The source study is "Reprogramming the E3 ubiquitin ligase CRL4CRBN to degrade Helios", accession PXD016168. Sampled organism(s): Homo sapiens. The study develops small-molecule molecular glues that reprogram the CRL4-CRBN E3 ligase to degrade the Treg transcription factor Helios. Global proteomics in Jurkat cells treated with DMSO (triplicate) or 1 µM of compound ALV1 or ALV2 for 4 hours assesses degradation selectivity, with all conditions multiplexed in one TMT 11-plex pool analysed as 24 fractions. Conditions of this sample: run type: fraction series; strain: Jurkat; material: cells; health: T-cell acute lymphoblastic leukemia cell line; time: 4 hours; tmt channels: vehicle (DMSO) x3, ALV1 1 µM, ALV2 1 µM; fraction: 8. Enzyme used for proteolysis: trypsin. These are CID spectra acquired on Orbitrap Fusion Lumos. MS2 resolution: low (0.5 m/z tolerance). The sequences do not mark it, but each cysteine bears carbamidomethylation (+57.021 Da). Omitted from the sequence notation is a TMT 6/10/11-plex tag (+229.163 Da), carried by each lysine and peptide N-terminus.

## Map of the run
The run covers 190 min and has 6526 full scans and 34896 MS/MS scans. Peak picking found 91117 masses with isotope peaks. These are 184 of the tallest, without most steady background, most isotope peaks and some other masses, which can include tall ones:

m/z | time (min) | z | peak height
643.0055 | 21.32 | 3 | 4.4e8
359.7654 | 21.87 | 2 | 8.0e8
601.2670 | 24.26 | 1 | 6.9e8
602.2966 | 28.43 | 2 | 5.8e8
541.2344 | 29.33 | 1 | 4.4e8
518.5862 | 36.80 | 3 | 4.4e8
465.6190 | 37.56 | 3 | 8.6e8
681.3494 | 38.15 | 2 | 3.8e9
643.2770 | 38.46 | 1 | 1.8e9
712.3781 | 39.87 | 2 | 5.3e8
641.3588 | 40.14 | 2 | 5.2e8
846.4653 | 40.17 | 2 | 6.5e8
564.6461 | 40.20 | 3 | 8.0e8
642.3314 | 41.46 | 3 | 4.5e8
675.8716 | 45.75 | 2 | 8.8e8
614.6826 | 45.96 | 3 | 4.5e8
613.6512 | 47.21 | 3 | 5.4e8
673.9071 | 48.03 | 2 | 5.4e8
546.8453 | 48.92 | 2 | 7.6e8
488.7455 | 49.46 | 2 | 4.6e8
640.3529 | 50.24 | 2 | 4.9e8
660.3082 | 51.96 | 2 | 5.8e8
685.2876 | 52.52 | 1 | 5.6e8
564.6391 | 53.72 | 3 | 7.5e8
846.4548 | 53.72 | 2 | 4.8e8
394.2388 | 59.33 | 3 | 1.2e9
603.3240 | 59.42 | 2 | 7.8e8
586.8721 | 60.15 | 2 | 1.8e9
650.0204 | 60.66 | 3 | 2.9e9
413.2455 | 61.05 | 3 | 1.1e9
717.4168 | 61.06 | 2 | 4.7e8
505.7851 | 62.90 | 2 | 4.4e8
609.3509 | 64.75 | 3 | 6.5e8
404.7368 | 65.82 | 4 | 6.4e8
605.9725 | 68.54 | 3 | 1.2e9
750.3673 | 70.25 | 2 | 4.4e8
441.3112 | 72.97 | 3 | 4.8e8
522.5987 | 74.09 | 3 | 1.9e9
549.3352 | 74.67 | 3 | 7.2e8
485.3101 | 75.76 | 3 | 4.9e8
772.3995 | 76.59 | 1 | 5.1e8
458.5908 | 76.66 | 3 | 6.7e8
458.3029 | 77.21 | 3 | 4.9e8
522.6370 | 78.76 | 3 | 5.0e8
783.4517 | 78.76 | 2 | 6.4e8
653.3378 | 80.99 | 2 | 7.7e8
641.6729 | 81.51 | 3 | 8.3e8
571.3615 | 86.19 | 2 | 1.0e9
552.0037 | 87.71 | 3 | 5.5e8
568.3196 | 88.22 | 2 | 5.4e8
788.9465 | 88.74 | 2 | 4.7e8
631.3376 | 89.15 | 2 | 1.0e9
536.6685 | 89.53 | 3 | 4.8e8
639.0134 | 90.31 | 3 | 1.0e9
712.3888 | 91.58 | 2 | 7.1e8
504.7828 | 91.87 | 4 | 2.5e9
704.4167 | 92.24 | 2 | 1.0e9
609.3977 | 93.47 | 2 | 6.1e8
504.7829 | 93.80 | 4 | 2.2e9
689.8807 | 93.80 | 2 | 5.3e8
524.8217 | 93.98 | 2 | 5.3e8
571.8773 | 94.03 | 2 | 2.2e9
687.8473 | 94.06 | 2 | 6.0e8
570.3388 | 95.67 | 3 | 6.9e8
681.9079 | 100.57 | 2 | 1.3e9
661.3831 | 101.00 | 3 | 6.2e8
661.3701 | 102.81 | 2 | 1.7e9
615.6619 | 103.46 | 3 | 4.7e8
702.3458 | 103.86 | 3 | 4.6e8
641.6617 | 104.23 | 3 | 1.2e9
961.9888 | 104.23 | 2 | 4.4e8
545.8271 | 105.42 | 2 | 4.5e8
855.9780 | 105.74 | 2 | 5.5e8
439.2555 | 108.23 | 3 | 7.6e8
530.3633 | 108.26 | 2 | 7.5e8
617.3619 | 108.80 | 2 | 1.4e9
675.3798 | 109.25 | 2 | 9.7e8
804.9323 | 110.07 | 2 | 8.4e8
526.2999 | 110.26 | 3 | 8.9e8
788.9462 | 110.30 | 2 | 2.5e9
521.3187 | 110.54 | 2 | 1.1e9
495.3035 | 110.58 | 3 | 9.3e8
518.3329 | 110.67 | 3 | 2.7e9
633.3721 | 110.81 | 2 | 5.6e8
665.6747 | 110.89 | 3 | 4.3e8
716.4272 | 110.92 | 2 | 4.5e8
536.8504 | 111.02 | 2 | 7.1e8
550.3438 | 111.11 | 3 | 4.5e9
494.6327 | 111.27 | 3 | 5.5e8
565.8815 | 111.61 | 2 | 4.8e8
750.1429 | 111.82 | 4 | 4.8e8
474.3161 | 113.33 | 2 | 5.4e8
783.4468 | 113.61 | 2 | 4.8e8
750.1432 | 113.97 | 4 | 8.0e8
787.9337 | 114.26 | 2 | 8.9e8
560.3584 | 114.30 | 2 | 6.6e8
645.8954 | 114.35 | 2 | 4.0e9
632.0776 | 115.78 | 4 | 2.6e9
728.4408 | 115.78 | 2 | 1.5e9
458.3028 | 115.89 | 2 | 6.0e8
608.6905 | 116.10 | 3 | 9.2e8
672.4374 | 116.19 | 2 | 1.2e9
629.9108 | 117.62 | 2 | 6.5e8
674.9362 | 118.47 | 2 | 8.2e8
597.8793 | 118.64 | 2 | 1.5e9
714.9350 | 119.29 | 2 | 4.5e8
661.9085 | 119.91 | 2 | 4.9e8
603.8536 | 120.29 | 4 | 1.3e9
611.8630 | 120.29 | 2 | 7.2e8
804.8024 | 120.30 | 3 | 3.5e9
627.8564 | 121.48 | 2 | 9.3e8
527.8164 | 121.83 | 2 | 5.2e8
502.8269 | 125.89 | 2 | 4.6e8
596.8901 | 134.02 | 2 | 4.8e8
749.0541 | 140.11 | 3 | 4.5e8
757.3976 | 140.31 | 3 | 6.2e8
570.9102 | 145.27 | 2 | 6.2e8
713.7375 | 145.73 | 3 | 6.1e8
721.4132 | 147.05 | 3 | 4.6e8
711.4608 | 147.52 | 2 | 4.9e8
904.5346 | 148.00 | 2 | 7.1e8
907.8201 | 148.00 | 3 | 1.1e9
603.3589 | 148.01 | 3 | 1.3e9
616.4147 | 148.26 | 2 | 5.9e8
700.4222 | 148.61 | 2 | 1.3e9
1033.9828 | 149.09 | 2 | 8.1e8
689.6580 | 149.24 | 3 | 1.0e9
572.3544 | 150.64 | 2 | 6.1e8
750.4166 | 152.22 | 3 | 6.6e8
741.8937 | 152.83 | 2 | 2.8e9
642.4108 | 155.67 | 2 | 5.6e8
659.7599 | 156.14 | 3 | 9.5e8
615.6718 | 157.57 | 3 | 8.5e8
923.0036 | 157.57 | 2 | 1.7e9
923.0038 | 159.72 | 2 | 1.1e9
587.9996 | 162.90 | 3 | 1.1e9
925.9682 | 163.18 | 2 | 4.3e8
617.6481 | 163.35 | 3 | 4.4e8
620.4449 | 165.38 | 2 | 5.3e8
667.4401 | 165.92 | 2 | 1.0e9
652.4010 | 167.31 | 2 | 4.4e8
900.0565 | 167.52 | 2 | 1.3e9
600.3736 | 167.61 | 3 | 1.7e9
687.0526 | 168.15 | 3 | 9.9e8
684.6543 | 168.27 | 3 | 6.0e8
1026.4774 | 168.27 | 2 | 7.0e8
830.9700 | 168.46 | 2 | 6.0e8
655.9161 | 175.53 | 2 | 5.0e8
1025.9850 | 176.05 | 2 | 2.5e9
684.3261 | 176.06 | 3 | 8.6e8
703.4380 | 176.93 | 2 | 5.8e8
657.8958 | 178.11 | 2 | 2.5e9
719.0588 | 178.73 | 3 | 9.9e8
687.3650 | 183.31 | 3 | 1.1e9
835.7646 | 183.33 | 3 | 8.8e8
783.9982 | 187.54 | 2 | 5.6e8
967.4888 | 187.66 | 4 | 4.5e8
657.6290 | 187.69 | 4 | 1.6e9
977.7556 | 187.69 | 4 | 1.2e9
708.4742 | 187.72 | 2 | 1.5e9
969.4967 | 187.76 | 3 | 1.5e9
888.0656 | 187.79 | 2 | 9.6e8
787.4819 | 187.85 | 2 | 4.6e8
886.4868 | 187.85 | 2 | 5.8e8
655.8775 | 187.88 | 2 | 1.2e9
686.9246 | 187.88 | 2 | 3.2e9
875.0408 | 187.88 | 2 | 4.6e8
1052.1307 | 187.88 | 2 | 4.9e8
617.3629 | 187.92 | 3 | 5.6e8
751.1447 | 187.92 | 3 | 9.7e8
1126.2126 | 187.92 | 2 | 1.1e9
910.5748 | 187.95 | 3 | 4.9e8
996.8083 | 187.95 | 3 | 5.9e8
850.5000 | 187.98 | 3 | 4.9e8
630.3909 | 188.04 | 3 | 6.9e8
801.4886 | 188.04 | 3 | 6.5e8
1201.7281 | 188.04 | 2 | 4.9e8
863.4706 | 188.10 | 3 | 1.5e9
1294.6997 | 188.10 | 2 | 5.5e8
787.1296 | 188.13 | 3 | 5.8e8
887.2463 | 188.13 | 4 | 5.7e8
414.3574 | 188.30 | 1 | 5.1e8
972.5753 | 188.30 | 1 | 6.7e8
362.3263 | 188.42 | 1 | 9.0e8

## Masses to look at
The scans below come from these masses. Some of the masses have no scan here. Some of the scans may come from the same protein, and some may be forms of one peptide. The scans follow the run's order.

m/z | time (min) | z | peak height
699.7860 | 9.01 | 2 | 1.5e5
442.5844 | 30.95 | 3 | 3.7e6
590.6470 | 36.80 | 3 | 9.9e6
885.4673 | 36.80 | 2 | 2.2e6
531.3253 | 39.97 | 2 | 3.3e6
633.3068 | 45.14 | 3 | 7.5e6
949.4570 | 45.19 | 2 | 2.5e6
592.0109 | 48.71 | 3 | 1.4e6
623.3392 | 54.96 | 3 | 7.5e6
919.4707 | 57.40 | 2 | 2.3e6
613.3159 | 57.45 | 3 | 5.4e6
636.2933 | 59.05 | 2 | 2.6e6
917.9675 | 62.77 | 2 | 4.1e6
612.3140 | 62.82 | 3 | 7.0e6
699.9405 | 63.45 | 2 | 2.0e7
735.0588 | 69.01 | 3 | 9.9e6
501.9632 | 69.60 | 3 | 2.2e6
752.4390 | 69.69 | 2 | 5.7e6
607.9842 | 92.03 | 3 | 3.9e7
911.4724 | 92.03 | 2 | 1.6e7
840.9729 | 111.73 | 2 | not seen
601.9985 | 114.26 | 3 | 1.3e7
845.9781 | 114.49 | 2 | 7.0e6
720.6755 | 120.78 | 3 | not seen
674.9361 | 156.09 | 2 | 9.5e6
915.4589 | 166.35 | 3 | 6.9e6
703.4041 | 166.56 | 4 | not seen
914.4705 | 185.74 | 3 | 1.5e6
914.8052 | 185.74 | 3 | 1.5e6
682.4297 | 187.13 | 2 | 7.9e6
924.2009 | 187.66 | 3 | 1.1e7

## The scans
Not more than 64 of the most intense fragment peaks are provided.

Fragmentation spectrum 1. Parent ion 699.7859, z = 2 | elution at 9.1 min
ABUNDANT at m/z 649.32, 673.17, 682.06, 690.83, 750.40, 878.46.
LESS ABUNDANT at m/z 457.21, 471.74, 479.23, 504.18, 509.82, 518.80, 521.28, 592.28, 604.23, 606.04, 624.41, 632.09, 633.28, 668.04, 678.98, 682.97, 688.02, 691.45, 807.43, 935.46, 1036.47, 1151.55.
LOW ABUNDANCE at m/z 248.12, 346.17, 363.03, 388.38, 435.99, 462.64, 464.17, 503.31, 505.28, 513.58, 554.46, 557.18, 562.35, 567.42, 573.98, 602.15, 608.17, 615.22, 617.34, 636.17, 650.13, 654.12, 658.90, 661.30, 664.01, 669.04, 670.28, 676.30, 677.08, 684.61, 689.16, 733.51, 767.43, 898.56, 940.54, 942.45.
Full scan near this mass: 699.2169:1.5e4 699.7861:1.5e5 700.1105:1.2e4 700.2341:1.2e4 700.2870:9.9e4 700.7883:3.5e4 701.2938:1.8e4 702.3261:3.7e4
Peak identities: 878.46 is b7, 690.83 is prec-H2O^2+, 750.40 is y8 or b5, 649.32 is y7 or b4, 521.28 is y5, 1036.47 is b9 or y11-H2O, 807.43 is b6, 1151.55 is b10, 504.18 is y5-NH3, 935.46 is b8, 592.28 is y6, 503.31 is y5-H2O, 505.28 is b2, 346.17 is y3-NH3, 464.17 is y4, 248.12 is y2, 562.35 is b3
Leading candidate: DCGSTGAGTDND
Match confidence: 0.99

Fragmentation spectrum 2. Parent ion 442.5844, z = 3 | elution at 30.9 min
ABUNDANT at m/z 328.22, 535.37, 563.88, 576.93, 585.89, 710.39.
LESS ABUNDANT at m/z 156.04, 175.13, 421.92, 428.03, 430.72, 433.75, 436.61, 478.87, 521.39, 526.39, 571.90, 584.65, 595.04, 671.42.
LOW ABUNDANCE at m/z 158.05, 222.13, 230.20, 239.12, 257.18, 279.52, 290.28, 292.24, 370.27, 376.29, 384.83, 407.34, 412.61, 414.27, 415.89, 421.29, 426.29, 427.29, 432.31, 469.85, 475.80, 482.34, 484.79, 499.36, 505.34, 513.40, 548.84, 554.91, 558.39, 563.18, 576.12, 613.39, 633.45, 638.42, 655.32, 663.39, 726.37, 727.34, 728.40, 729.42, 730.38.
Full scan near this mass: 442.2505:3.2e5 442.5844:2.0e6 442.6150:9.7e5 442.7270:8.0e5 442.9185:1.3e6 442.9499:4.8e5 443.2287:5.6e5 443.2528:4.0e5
Peak identities: 585.89 is b9^2+, 576.93 is b9-H2O^2+, 535.37 is b8^2+, 328.22 is b4^2+, 436.61 is prec-H2O^3+, 156.04 is y1, 428.03 is b6^2+, 478.87 is b7^2+, 671.42 is y6, 257.18 is y2, 239.12 is y2-H2O, 370.27 is y3
Leading candidate: GRPDLSTLTH
Match confidence: 0.99

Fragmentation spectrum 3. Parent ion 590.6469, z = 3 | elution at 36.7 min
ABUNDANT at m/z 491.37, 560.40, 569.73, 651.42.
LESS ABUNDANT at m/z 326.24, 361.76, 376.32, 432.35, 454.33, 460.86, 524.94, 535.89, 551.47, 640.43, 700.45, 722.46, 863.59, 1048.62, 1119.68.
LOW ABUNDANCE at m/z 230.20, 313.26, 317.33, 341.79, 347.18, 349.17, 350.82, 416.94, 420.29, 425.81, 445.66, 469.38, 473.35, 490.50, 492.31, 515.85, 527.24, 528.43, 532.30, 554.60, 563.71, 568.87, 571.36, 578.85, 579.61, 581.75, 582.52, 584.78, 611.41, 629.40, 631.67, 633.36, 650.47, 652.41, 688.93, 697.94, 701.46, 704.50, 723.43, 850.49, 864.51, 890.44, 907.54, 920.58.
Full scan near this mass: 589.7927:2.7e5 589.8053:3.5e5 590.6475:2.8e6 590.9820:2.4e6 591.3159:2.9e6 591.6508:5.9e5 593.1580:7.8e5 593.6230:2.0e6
Peak identities: 560.40 is b9^2+, 651.42 is y3, 491.37 is y2, 700.45 is b5, 722.46 is y4, 432.35 is b6^2+, 863.59 is b6, 376.32 is y1, 524.94 is b8^2+, 460.86 is b7^2+, 640.43 is b10^2+, 454.33 is y6^2+, 326.24 is y3^2+, 361.76 is y4^2+, 1048.62 is b8, 535.89 is y7^2+, 1119.68 is b9, 551.47 is b9-H2O^2+, 920.58 is b7, 652.41 is y3 M+1, 907.54 is y6, 425.81 is y5^2+, 584.78 is prec-H2O^3+, 697.94 is b11^2+, 633.36 is y3-H2O, 515.85 is b8-H2O^2+, 629.40 is b4, 850.49 is y5, 864.51 is b6 M+1, 701.46 is b5 M+1, 723.43 is y4 M+1, 492.31 is y2 M+1
Leading candidate: VQATAYGQACDK
Match confidence: 0.99

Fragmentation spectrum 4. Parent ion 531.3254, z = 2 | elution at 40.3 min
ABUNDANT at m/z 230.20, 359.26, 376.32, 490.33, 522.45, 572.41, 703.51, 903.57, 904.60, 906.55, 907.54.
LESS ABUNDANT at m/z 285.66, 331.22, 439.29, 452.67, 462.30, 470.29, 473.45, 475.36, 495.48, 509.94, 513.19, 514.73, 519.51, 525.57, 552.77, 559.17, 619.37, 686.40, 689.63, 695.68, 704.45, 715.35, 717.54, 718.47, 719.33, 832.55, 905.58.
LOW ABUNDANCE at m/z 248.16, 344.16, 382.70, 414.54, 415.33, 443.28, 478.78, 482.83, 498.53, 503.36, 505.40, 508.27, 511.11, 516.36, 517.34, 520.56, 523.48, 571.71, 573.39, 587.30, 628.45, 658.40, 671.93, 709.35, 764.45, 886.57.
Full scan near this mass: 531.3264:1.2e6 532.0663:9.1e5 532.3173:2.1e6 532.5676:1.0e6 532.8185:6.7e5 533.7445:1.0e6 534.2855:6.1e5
Peak identities: no ion series assigned
Leading candidate: no confident match

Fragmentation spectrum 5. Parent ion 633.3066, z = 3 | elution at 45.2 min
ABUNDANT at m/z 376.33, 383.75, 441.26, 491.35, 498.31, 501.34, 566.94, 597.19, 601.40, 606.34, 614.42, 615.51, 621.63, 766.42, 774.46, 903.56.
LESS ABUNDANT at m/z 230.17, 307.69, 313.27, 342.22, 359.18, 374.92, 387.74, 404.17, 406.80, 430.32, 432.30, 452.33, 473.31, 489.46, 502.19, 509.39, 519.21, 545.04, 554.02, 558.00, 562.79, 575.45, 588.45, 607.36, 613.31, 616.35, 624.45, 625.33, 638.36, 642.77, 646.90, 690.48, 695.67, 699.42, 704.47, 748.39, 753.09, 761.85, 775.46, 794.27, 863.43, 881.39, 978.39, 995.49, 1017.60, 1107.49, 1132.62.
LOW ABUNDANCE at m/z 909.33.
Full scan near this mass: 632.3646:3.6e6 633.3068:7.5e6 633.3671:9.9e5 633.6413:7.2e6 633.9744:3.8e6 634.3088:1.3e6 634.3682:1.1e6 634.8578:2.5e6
Peak identities: 614.42 is b4, 606.34 is y3, 491.35 is y2, 774.46 is b5, 376.33 is y1, 566.94 is b8^2+, 501.34 is b3, 766.42 is y4, 903.56 is b6, 615.51 is b4 M+1, 441.26 is y5^2+, 383.75 is y4^2+, 498.31 is y6^2+, 430.32 is b2, 881.39 is y5, 1017.60 is b7, 1132.62 is b8, 562.79 is y7^2+, 588.45 is y3-H2O, 489.46 is y6-H2O^2+, 646.90 is b9^2+, 558.00 is b8-H2O^2+, 753.09 is b11-H2O^2+, 995.49 is y6, 554.02 is y7-H2O^2+, 387.74 is b5^2+, 704.47 is b10^2+, 452.33 is b6^2+, 761.85 is b11^2+, 509.39 is b7^2+, 502.19 is b3 M+1, 690.48 is y9-H2O^2+, 748.39 is y4-H2O, 699.42 is y9^2+, 1107.49 is y7-NH3, 607.36 is y3 M+1, 863.43 is y5-H2O, 642.77 is y8^2+
Leading candidate: TVALCENDCDDK
Match confidence: 0.99

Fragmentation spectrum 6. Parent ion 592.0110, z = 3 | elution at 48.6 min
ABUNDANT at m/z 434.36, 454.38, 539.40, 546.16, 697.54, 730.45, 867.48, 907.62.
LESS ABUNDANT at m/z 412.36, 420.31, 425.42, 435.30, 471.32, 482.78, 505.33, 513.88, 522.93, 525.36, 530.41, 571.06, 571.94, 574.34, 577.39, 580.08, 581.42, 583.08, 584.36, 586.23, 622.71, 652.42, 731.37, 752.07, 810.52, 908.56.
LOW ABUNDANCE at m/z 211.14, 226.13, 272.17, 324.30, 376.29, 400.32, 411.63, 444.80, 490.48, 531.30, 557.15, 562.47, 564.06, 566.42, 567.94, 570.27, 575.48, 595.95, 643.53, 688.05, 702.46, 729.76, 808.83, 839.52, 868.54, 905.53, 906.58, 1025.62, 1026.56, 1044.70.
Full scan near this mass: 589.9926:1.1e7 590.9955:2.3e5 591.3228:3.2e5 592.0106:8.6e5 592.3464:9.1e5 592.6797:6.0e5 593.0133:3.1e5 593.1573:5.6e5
Peak identities: 907.62 is y8, 730.45 is b5, 434.36 is b6^2+, 454.38 is y8^2+, 867.48 is b6, 697.54 is y6, 539.40 is b8^2+, 584.36 is y5, 471.32 is y4, 908.56 is y8 M+1, 505.33 is b3, 810.52 is y7, 652.42 is b10^2+, 530.41 is b8-H2O^2+, 522.93 is y9^2+, 574.34 is a4, 586.23 is prec-H2O^3+, 752.07 is b12^2+, 482.78 is b7^2+, 731.37 is b5 M+1, 688.05 is b11^2+, 400.32 is y3, 566.42 is y5-H2O, 702.46 is a5, 868.54 is b6 M+1, 595.95 is b9^2+, 272.17 is y2, 839.52 is a6, 376.29 is a2, 1044.70 is y9
Leading candidate: SSTPQHPLLLAQPR
Match confidence: 0.99

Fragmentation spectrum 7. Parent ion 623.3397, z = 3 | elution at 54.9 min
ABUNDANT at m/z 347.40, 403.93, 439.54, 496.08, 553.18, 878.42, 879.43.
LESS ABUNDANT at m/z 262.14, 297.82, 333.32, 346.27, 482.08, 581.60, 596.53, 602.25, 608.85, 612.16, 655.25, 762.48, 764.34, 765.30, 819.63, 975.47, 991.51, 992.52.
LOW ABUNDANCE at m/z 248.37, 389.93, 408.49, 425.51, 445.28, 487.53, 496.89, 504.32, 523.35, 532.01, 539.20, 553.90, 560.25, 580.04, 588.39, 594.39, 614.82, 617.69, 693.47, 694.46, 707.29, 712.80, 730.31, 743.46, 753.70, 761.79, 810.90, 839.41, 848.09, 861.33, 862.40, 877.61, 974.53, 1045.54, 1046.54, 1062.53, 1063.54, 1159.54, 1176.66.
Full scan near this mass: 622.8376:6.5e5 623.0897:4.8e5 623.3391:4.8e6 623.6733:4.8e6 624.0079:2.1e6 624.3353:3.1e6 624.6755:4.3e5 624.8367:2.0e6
Peak identities: 439.54 is b7^2+ or y8^2+, 403.93 is b6^2+, 553.18 is b9^2+, 496.08 is b8^2+, 347.40 is b5^2+, 878.42 is y8, 764.34 is y7, 297.82 is b4^2+, 991.51 is y9, 581.60 is b10^2+, 346.27 is y3, 1062.53 is y10, 560.25 is y5, 693.47 is b5, 523.35 is b3, 594.39 is b4, 588.39 is y11^2+, 707.29 is y6, 445.28 is y4, 532.01 is y10^2+, 877.61 is b7
Leading candidate: VGHAVLAINGM(ox)DVNGR
Match confidence: 0.99

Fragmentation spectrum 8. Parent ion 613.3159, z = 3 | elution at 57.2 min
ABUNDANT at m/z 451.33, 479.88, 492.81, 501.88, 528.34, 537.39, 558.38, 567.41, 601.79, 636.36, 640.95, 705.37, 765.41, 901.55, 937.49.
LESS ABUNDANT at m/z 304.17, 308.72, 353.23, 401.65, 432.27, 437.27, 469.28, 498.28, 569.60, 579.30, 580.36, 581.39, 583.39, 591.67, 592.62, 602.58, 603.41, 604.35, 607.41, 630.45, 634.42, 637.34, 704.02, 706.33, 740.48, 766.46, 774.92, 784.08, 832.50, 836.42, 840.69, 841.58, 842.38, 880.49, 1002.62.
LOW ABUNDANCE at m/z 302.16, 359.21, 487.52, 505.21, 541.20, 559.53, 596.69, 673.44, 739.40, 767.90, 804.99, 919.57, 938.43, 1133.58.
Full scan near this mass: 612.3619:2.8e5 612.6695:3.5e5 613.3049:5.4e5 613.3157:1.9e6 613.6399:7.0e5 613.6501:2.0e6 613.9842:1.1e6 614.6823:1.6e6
Peak identities: 528.34 is b9-H2O^2+, 636.36 is y5, 705.37 is b5, 765.41 is y6, 601.79 is b10^2+, 567.41 is y10^2+, 501.88 is b8^2+, 558.38 is y10-H2O^2+, 937.49 is y8, 451.33 is b7^2+, 901.55 is b7, 492.81 is b8-H2O^2+, 537.39 is b9^2+, 836.42 is y7, 704.02 is b12^2+, 579.30 is y4, 630.45 is b11^2+, 832.50 is b14^2+, 469.28 is y8^2+ or b3-H2O, 432.27 is y3, 634.42 is b4, 607.41 is prec-H2O^3+, 637.34 is y5 M+1, 304.17 is y2, 1002.62 is b8, 706.33 is b5 M+1, 766.46 is y6 M+1, 580.36 is y4 M+1, 1133.58 is y10, 767.90 is b13^2+, 938.43 is y8 M+1
Leading candidate: VASM(ox)APVTAEGFQER
Match confidence: 0.99

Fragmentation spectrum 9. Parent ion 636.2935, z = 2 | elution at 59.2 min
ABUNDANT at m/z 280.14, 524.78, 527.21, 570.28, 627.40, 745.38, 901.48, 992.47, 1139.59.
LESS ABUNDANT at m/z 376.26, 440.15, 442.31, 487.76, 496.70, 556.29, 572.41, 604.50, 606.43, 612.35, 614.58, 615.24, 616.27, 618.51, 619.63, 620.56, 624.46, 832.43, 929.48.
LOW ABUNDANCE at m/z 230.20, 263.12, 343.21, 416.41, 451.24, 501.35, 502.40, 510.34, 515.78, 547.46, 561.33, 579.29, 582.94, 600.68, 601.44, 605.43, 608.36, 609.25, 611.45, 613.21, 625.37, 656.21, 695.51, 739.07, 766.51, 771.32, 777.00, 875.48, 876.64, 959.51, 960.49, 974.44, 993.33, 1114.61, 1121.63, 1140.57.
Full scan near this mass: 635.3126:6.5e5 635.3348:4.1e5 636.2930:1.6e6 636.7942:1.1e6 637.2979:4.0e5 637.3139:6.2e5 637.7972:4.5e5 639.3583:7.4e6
Peak identities: 992.47 is b7, 1139.59 is b8, 627.40 is prec-H2O^2+, 745.38 is b5, 280.14 is y2, 527.21 is y4, 832.43 is b6, 616.27 is b4, 440.15 is y3, 929.48 is y8, 343.21 is b1, 263.12 is y2-NH3, 993.33 is b7 M+1, 771.32 is y6, 974.44 is b7-H2O, 501.35 is b3, 1140.57 is b8 M+1, 656.21 is y5
Leading candidate: LGTDESCFN
Match confidence: 0.99

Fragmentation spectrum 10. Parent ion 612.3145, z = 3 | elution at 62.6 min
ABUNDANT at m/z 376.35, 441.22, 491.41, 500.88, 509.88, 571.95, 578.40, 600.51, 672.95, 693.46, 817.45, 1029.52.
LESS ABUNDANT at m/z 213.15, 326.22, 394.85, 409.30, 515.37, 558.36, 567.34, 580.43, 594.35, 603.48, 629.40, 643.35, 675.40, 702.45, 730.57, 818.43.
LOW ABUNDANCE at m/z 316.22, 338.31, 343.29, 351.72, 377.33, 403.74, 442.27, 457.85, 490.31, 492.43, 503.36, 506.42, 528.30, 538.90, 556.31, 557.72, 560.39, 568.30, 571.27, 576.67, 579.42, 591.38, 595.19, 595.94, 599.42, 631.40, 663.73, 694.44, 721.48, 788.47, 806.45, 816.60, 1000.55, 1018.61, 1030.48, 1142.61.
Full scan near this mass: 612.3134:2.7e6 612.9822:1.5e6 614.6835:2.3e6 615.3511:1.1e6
Peak identities: 817.45 is b5, 571.95 is b8^2+, 509.88 is y7^2+, 693.46 is y4, 500.88 is y7-H2O^2+, 672.95 is b10^2+, 578.40 is y3, 491.41 is y2, 376.35 is y1, 1029.52 is b7, 675.40 is y4-H2O, 730.57 is b11^2+, 702.45 is b4, 818.43 is b5 M+1, 515.37 is b7^2+, 629.40 is b9^2+, 567.34 is y8^2+, 631.40 is b3, 579.42 is y3 M+1, 560.39 is y3-H2O, 457.85 is b6^2+, 1018.61 is y7, 694.44 is y4 M+1, 1030.48 is b7 M+1, 1142.61 is b8, 1000.55 is y7-H2O, 503.36 is b2, 806.45 is y5, 788.47 is y5-H2O, 492.43 is y2 M+1, 343.29 is b1, 377.33 is y1 M+1
Leading candidate: LCQADPDLDSDK
Match confidence: 0.99

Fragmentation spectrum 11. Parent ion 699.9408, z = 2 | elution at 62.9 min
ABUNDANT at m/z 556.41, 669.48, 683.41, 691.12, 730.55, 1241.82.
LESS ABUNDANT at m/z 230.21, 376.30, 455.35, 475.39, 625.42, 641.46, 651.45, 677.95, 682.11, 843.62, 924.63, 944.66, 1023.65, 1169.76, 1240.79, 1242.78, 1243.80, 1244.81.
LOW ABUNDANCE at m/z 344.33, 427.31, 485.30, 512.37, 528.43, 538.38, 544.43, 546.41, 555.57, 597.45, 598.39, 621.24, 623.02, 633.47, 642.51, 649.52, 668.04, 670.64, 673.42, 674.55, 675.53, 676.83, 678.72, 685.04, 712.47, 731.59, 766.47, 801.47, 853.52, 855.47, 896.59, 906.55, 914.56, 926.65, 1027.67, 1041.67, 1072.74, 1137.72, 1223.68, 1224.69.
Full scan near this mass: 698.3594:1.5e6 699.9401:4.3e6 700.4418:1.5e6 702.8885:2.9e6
Peak identities: 730.55 is y5, 669.48 is b4, 556.41 is b3, 691.12 is prec-H2O^2+, 376.30 is y1, 1023.65 is b8, 843.62 is y6, 944.66 is y7, 651.45 is b4-H2O, 455.35 is b2, 641.46 is a4, 924.63 is b7, 475.39 is y2, 546.41 is y3, 633.47 is y4, 538.38 is b3-H2O, 731.59 is y5 M+1, 1072.74 is y8, 853.52 is b6, 427.31 is a2, 712.47 is y5-H2O, 670.64 is b4 M+1, 906.55 is b7-H2O, 926.65 is y7-H2O
Leading candidate: PQTLPSAVK
Match confidence: 0.99

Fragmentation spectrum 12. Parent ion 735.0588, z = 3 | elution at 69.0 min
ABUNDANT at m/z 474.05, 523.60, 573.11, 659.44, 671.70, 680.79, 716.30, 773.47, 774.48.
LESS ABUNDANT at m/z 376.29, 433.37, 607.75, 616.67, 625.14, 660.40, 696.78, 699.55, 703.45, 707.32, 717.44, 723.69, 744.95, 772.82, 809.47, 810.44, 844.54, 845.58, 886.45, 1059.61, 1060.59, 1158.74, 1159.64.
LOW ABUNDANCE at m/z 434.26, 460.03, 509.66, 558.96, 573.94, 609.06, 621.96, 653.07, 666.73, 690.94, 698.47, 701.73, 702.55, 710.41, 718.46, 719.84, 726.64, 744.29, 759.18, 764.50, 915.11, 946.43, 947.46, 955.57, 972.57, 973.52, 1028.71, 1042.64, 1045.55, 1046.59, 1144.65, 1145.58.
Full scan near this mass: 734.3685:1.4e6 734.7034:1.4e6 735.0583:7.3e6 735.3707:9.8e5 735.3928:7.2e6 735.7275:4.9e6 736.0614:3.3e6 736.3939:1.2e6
Peak identities: 716.30 is b11^2+ or y5, 773.47 is y6, 474.05 is b6^2+, 523.60 is b7^2+, 573.11 is b8^2+, 680.79 is b10^2+, 659.44 is y4, 774.48 is y6 M+1, 844.54 is y7, 616.67 is b9^2+, 660.40 is y4 M+1, 772.82 is b13^2+, 1059.61 is y9, 809.47 is b5, 845.58 is y7 M+1, 433.37 is y2, 1158.74 is y10, 376.29 is y1, 946.43 is b6, 972.57 is y8, 1045.55 is b7, 1144.65 is b8, 955.57 is y8-NH3, 434.26 is y2 M+1, 710.41 is b4
Leading candidate: EYGMVHVVSQAGGPEGK
Match confidence: 0.99

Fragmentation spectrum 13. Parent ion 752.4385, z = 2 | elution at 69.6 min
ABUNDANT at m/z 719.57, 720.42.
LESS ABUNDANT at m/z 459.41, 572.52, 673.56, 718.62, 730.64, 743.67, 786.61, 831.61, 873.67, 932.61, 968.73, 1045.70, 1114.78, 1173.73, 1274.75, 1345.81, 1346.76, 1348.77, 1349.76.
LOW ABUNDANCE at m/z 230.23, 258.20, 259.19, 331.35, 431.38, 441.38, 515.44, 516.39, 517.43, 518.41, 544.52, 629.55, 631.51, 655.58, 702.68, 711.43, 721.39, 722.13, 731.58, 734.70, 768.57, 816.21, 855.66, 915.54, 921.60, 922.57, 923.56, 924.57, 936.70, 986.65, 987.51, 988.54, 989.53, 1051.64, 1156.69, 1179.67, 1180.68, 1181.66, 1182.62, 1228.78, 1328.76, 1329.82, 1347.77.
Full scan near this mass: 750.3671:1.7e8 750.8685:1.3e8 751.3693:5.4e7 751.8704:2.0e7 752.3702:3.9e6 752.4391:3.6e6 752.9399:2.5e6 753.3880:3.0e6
Peak identities: 743.67 is prec-H2O^2+, 932.61 is y8, 1173.73 is y10, 718.62 is y6, 673.56 is b4, 1045.70 is y9, 873.67 is b6, 786.61 is b5, 459.41 is b2, 572.52 is b3, 968.73 is b7-H2O, 831.61 is y7, 1114.78 is b8, 855.66 is b6-H2O, 986.65 is b7, 331.35 is b1, 544.52 is a3, 518.41 is y4, 1329.82 is b10, 768.57 is b5-H2O, 1228.78 is b9, 631.51 is y5, 655.58 is b4-H2O, 987.51 is b7 M+1, 441.38 is b2-H2O, 431.38 is a2
Leading candidate: TQLTISIQNTR
Match confidence: 0.99

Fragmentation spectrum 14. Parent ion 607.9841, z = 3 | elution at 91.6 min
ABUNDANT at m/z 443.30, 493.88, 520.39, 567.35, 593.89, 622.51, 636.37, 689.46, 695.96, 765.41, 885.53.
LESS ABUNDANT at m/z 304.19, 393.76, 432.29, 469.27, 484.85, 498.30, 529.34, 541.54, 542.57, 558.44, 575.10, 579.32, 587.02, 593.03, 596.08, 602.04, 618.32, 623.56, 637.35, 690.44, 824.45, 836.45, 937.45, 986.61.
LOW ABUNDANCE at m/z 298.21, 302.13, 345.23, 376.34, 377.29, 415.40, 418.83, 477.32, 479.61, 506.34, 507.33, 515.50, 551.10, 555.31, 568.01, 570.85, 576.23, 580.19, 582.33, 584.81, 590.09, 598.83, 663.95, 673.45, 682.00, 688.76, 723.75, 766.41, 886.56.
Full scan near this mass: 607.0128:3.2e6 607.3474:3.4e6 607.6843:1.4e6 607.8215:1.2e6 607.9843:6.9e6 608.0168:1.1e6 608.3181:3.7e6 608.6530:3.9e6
Relative to scan 8, this peptide measures about 16.00 Da lighter. Recurring here: scan 8's y2, y3, y4, y5, y6, y7, y8 and y10^2+. Shifted by that mass, divided by the ion's charge: that scan's b5 to 689.46, b7 to 885.53, b7^2+ to 443.30, b8 to 986.61, b8^2+ to 493.88.
Peak identities: 520.39 is b9-H2O^2+, 636.37 is y5, 689.46 is b5, 593.89 is b10^2+, 567.35 is y10^2+, 765.41 is y6, 493.88 is b8^2+, 695.96 is b12^2+, 885.53 is b7, 622.51 is b11^2+, 443.30 is b7^2+, 579.32 is y4, 529.34 is b9^2+, 836.45 is y7, 937.45 is y8, 393.76 is b6^2+, 558.44 is y10-H2O^2+, 469.27 is y8^2+ or b3-H2O, 484.85 is b8-H2O^2+, 432.29 is y3, 824.45 is b14^2+, 602.04 is prec-H2O^3+, 618.32 is b4 or y5-H2O, 304.19 is y2, 986.61 is b8, 637.35 is y5 M+1, 690.44 is b5 M+1, 766.41 is y6 M+1, 418.83 is y7^2+, 580.19 is y4 M+1, 886.56 is b7 M+1
Leading candidate: VASMAPVTAEGFQER
Match confidence: 0.99

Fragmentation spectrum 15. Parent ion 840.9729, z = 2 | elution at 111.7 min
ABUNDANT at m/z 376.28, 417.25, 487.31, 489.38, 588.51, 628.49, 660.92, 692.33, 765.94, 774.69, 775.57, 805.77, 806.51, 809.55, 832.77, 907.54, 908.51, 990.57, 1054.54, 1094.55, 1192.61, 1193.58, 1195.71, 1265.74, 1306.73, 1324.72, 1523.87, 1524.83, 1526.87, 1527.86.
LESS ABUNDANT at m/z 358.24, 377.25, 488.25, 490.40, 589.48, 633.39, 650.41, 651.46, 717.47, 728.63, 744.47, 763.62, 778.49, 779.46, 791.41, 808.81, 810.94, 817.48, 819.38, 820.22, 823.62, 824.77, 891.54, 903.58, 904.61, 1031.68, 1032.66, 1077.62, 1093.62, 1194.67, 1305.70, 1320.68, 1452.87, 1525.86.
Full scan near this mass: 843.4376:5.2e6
Peak identities: 1306.73 is y8-NH3, 376.28 is y1, 774.69 is y4, 489.38 is y2, 907.54 is b5, 487.31 is b2, 588.51 is y3, 1192.61 is b7, 1093.62 is b6, 1194.67 is y7, 358.24 is b1, 778.49 is b4, 1305.70 is b8, 633.39 is b3-NH3, 903.58 is y5, 490.40 is y2 M+1, 650.41 is b3, 589.48 is y3 M+1, 377.25 is y1 M+1, 1031.68 is y6
Leading candidate: QEYQEWVIK
Match confidence: 0.99

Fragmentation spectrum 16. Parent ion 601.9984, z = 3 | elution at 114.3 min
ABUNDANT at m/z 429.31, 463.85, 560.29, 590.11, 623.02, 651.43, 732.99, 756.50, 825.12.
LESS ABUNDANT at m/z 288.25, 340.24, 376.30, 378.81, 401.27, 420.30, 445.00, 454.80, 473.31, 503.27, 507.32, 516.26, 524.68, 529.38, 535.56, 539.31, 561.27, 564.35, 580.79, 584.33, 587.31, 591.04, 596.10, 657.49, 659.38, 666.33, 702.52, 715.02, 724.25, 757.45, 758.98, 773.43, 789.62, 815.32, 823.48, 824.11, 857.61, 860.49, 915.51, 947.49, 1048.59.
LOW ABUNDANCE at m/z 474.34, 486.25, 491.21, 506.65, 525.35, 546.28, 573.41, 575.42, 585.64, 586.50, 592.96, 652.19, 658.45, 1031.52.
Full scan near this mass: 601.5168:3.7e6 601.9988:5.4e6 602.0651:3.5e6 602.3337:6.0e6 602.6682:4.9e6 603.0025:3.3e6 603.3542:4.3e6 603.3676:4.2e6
Peak identities: 623.02 is b11^2+, 560.29 is y5, 756.50 is b6, 429.31 is b7^2+, 732.99 is b13^2+, 825.12 is b15^2+, 463.85 is b8-H2O^2+, 651.43 is b12^2+, 503.27 is y4, 657.49 is b5, 507.32 is b9-H2O^2+, 659.38 is y6, 860.49 is y8, 524.68 is y10^2+, 773.43 is y7, 789.62 is b14^2+, 340.24 is y3, 947.49 is y9, 564.35 is b10-H2O^2+, 1048.59 is y10, 857.61 is b7, 561.27 is y5 M+1, 757.45 is b6 M+1, 529.38 is b3, 573.41 is b10^2+, 658.45 is b5 M+1
Leading candidate: ISVAGVTSSNVGYLAH
Match confidence: 0.99

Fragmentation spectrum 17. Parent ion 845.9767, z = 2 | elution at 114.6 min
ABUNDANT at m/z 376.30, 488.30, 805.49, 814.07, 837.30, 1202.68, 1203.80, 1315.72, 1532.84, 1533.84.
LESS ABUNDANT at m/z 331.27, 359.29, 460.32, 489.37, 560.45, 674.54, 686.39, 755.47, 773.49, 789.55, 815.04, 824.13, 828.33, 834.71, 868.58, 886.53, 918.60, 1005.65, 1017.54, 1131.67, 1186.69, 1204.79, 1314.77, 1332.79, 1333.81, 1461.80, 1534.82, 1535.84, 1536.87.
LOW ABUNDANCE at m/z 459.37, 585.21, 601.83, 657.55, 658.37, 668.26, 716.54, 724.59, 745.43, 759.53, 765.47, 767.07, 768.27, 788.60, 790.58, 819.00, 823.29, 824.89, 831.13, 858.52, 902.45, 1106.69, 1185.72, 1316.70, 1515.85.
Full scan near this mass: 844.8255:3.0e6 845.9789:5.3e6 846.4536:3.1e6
Peak identities: 1203.80 is y9, 488.30 is b2, 1315.72 is b10, 805.49 is y5, 376.30 is y1, 837.30 is prec-H2O^2+, 1202.68 is b9, 1332.79 is y10, 674.54 is y4, 359.29 is b1, 460.32 is a2, 489.37 is y2, 886.53 is b6, 1017.54 is b7, 773.49 is b5, 1131.67 is b8, 560.45 is y3, 1005.65 is y7, 918.60 is y6, 331.27 is a1, 868.58 is b6-H2O, 686.39 is b4, 755.47 is b5-H2O, 1333.81 is y10 M+1, 1314.77 is y10-H2O, 1204.79 is y9 M+1, 1186.69 is y9-NH3, 858.52 is a6, 1106.69 is y8, 668.26 is b4-H2O, 658.37 is a4, 1316.70 is b10 M+1, 788.60 is y5-NH3, 657.55 is y4-NH3, 585.21 is b3, 745.43 is a5
Leading candidate: EEPTSIMNAIK
Match confidence: 0.99

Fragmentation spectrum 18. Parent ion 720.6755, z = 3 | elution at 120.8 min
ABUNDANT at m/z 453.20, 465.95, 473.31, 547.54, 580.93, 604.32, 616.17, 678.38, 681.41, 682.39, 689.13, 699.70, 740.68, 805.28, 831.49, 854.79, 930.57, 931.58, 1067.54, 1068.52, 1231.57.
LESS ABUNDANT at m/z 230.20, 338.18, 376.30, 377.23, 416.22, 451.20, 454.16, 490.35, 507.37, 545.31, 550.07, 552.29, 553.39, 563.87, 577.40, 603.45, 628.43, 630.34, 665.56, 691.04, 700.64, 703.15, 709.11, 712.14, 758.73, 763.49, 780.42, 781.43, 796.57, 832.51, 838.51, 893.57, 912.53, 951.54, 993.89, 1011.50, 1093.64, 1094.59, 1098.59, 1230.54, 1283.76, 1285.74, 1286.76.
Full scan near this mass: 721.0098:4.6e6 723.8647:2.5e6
Peak identities: 465.95 is b6^2+, 930.57 is b6, 616.17 is y10^2+, 681.41 is y5, 854.79 is b13^2+, 831.49 is b5, 805.28 is b12^2+, 547.54 is b7^2+, 1067.54 is y9, 740.68 is b11^2+, 604.32 is b3, 453.20 is y3, 552.29 is y4, 832.51 is b5 M+1, 691.04 is b10^2+, 338.18 is y2, 1230.54 is y10, 780.42 is y6, 553.39 is y4 M+1, 665.56 is y11^2+, 763.49 is y6-NH3, 1093.64 is b7, 781.43 is y6 M+1
Leading candidate: NMELNVYGDDVEVDYR
Match confidence: 0.99

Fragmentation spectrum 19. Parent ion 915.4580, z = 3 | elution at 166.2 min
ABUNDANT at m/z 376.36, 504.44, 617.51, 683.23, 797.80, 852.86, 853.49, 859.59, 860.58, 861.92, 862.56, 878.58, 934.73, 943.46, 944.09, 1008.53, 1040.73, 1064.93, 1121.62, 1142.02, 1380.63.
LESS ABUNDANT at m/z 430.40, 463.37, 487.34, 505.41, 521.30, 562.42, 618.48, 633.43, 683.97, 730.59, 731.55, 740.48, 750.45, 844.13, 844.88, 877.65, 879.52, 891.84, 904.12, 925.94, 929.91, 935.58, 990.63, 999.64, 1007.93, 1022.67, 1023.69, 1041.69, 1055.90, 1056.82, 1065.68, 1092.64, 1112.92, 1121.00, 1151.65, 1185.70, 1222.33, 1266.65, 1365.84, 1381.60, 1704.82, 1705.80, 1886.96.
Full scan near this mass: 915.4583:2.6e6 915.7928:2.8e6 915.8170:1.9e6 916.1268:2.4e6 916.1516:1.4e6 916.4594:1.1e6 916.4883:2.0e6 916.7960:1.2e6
Compared with scan 1, this peptide measures about 1345.79 Da heavier. Recurring here: scan 1's b3, b7 and b10.
Peak identities: 859.59 is y5-H2O, 1064.93 is b18^2+, 860.58 is y5-H2O M+1, 504.44 is y2, 934.73 is b16^2+, 617.51 is y3, 852.86 is b15^2+, 797.80 is y11^2+, 683.23 is y9^2+, 376.36 is y1, 878.58 is b7, 1040.73 is y6, 1380.63 is b12, 730.59 is y4, 877.65 is y5, 1381.60 is b12 M+1, 1007.93 is b17^2+, 1041.69 is y6 M+1, 844.13 is b15-H2O^2+, 1022.67 is y6-H2O, 740.48 is y10^2+, 618.48 is y3 M+1, 1705.80 is b15 M+1, 505.41 is y2 M+1, 1121.00 is y19^2+ or b19^2+, 562.42 is b3, 1704.82 is b15, 1151.65 is b10, 487.34 is b2-H2O or y2-NH3, 879.52 is b7 M+1, 633.43 is b11^2+, 750.45 is b5
Leading candidate: DCGSTGAGTDNDPNIYFLIQK
Match confidence: 0.99

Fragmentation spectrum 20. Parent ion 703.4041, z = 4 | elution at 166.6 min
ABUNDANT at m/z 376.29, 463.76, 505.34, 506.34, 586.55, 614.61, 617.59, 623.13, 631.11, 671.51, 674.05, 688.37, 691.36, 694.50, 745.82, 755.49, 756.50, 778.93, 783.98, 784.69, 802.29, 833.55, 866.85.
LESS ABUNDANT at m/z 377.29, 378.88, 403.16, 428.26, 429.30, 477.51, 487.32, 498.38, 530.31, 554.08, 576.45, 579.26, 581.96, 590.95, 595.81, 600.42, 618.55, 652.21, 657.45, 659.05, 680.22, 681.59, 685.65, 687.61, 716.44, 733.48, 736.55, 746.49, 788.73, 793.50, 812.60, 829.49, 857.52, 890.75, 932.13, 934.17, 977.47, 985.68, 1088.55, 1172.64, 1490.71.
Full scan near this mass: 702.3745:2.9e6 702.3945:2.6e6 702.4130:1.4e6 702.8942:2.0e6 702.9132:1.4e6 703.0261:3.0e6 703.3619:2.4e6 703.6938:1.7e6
Compared with scan 16, the neutral mass is about 1006.61 Da heavier. The peaks in common include that scan's b5, b6 and b7.
Peak identities: 783.98 is y12^2+, 376.29 is y1, 623.13 is b11^2+ or y15^3+, 745.82 is b20^3+, 756.50 is b6, 617.59 is y9^2+, 833.55 is y13^2+, 674.05 is y10^2+, 755.49 is y11^2+, 477.51 is y2, 985.68 is b18^2+, 934.17 is y15^2+, 857.52 is b7, 657.45 is b5, 890.75 is y14^2+, 977.47 is y16^2+, 576.45 is y3, 377.29 is y1 M+1, 581.96 is y8^2+, 652.21 is y16^3+, 600.42 is b4
Leading candidate: ISVAGVTSSNVGYLAHAIHQVTK
Match confidence: 0.99

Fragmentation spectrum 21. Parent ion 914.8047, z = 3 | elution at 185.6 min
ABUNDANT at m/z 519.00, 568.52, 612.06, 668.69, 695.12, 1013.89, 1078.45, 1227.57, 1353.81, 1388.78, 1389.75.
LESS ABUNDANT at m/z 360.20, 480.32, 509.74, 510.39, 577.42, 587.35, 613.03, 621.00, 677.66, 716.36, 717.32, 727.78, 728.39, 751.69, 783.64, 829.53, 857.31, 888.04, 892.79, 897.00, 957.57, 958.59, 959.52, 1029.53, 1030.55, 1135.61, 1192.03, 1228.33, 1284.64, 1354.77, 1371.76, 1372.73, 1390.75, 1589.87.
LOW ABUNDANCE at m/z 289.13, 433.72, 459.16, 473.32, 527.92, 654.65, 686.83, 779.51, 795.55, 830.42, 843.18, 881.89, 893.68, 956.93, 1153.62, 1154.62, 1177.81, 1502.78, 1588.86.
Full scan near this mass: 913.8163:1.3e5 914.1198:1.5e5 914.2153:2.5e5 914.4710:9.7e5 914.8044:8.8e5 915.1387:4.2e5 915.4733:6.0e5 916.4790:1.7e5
Peak identities: 612.06 is b10-H2O^2+, 668.69 is b11-H2O^2+, 1389.75 is y12, 1227.57 is b21^2+, 695.12 is y12^2+, 568.52 is b9-H2O^2+, 1078.45 is b18^2+, 519.00 is b8-H2O^2+, 1013.89 is b17^2+, 1353.81 is b11, 621.00 is b10^2+, 1192.03 is b20^2+, 1354.77 is b11 M+1, 892.79 is b15^2+, 857.31 is b14^2+, 577.42 is b3, 1135.61 is b19^2+ or b9-H2O, 1284.64 is b22^2+, 480.32 is b2, 677.66 is b11^2+, 1371.76 is y12-H2O, 1589.87 is y14, 783.64 is b13^2+, 360.20 is y3, 1390.75 is y12 M+1, 956.93 is b16^2+, 289.13 is y2, 527.92 is b8^2+, 779.51 is b5, 1153.62 is b9, 1177.81 is y10, 795.55 is y14^2+, 433.72 is b6^2+, 473.32 is y4, 1502.78 is y13
Leading candidate: HLPSDSSTVSLPDFAEIEN(deam)LANR
Match confidence: 0.65
Not ruled out: HLPSDSSTVSLPDFAEIENLANR isolated at M+1 (0.20)
The 1 Da shift has two readings: isotope or deamidation.

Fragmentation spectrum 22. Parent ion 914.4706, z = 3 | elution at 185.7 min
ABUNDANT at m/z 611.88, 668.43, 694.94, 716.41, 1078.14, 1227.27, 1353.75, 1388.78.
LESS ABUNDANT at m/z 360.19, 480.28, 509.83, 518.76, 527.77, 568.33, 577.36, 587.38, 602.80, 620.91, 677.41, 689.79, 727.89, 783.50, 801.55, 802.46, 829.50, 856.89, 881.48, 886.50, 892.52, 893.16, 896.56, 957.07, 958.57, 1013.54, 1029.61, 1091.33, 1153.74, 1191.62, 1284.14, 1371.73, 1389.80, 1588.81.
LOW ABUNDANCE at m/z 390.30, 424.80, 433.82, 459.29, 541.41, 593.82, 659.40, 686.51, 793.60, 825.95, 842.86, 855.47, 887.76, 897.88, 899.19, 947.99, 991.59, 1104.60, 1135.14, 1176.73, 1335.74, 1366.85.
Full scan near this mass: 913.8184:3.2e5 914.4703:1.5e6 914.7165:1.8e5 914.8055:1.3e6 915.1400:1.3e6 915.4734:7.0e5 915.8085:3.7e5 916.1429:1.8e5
Peak identities: 1388.78 is y12, 611.88 is b10-H2O^2+, 668.43 is b11-H2O^2+, 1227.27 is b21^2+, 1353.75 is b11, 694.94 is y12^2+, 1078.14 is b18^2+, 716.41 is y6, 957.07 is b16^2+, 1013.54 is b17^2+, 620.91 is b10^2+, 1191.62 is b20^2+, 568.33 is b9-H2O^2+, 892.52 is b15^2+, 829.50 is y7, 856.89 is b14^2+, 958.57 is y8, 1029.61 is y9, 1153.74 is b9, 1371.73 is y12-NH3, 587.38 is y5, 577.36 is b3 or b9^2+, 1389.80 is y12 M+1, 1588.81 is y14, 480.28 is b2, 783.50 is b13^2+, 527.77 is b8^2+, 360.19 is y3, 1284.14 is b22^2+, 677.41 is b11^2+, 1176.73 is y10, 1135.14 is b19^2+, 433.82 is b6^2+, 390.30 is b5^2+, 947.99 is b16-H2O^2+, 1335.74 is b11-H2O
Leading candidate: HLPSDSSTVSLPDFAEIENLANR
Match confidence: 0.99

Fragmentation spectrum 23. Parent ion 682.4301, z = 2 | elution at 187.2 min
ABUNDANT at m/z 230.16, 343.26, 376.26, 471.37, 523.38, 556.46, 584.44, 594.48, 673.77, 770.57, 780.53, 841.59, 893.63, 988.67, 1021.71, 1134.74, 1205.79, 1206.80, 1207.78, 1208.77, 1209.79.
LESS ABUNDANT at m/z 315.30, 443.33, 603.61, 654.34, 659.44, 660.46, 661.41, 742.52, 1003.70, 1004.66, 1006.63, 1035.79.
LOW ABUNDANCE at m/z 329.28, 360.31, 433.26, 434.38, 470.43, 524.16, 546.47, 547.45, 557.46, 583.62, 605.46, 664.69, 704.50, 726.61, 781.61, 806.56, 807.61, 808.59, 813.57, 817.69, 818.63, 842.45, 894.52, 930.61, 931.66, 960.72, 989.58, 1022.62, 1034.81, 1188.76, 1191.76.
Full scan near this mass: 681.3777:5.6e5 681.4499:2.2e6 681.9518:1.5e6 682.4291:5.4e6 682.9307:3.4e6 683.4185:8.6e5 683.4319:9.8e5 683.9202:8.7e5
Peak identities: 780.53 is y4, 594.48 is y3, 471.37 is b2, 584.44 is b3, 1021.71 is y6, 770.57 is b4, 523.38 is y2, 893.63 is y5, 841.59 is b5, 343.26 is b1, 376.26 is y1, 673.77 is prec-H2O^2+, 988.67 is b6, 556.46 is a3, 315.30 is a1, 1004.66 is y6-NH3, 742.52 is a4, 443.33 is a2, 1003.70 is y6-H2O, 1022.62 is y6 M+1, 960.72 is a6, 781.61 is y4 M+1, 842.45 is b5 M+1, 894.52 is y5 M+1, 989.58 is b6 M+1, 813.57 is a5
Leading candidate: LQLWAFK
Match confidence: 0.99

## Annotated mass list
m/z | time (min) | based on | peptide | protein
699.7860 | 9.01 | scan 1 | DCGSTGAGTDND | BEND3
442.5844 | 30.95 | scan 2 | GRPDLSTLTH | HIRIP3
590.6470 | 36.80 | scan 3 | VQATAYGQACDK | THOC5
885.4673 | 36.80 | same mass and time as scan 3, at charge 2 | VQATAYGQACDK | THOC5
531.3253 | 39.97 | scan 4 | unassigned | -
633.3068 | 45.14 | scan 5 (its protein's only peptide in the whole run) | TVALCENDCDDK | DIS3L (rests on one peptide)
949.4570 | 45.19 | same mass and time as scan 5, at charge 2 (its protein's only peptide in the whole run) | TVALCENDCDDK | DIS3L (rests on one peptide)
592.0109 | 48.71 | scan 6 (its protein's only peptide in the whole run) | SSTPQHPLLLAQPR | DOT1L (rests on one peptide)
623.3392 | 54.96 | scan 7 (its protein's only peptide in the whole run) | VGHAVLAINGM(ox)DVNGR | TRAPPC4 (rests on one peptide)
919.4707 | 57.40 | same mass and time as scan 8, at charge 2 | VASM(ox)APVTAEGFQER | ZNF622
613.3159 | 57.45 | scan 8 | VASM(ox)APVTAEGFQER | ZNF622
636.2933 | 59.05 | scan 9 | LGTDESCFN | ANXA7
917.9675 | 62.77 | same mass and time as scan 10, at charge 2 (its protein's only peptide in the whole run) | LCQADPDLDSDK | KCTD5 (rests on one peptide)
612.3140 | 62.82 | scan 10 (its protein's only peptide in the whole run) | LCQADPDLDSDK | KCTD5 (rests on one peptide)
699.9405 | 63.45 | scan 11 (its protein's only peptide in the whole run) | PQTLPSAVK | PPP1R8 (rests on one peptide)
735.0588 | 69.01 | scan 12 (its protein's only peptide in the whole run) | EYGMVHVVSQAGGPEGK | SPPL2B (rests on one peptide)
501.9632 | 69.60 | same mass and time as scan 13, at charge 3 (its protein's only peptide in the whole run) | TQLTISIQNTR | ARHGAP26 (rests on one peptide)
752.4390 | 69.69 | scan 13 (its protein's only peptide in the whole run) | TQLTISIQNTR | ARHGAP26 (rests on one peptide)
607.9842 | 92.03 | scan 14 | VASMAPVTAEGFQER | ZNF622
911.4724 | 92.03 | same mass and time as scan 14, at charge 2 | VASMAPVTAEGFQER | ZNF622
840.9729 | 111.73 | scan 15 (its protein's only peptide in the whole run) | QEYQEWVIK | FERRY3 (rests on one peptide)
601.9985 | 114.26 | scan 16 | ISVAGVTSSNVGYLAH | GOT2
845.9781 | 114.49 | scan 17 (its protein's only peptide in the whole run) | EEPTSIMNAIK | PWWP2A (rests on one peptide)
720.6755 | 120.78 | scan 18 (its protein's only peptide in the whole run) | NMELNVYGDDVEVDYR | PIGK (rests on one peptide)
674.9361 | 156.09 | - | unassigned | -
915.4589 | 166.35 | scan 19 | DCGSTGAGTDNDPNIYFLIQK | BEND3
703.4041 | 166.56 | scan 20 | ISVAGVTSSNVGYLAHAIHQVTK | GOT2
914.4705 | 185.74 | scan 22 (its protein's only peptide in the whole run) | HLPSDSSTVSLPDFAEIENLANR | LIAT1 (rests on one peptide)
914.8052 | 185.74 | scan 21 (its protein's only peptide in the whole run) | HLPSDSSTVSLPDFAEIEN(deam)LANR (uncertain) | LIAT1 (rests on one peptide)
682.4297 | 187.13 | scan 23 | LQLWAFK | FHOD1
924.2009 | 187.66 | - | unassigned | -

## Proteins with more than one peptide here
- Scans 1 and 19: 2 peptides of BEN domain-containing protein 3 (BEND3, Q5T5X7). These scans cover residues 178-198 of its 828 residues.
- Scans 16 and 20: 2 peptides of Aspartate aminotransferase, mitochondrial (GOT2, P00505). These scans cover residues 408-430 of its 430 residues.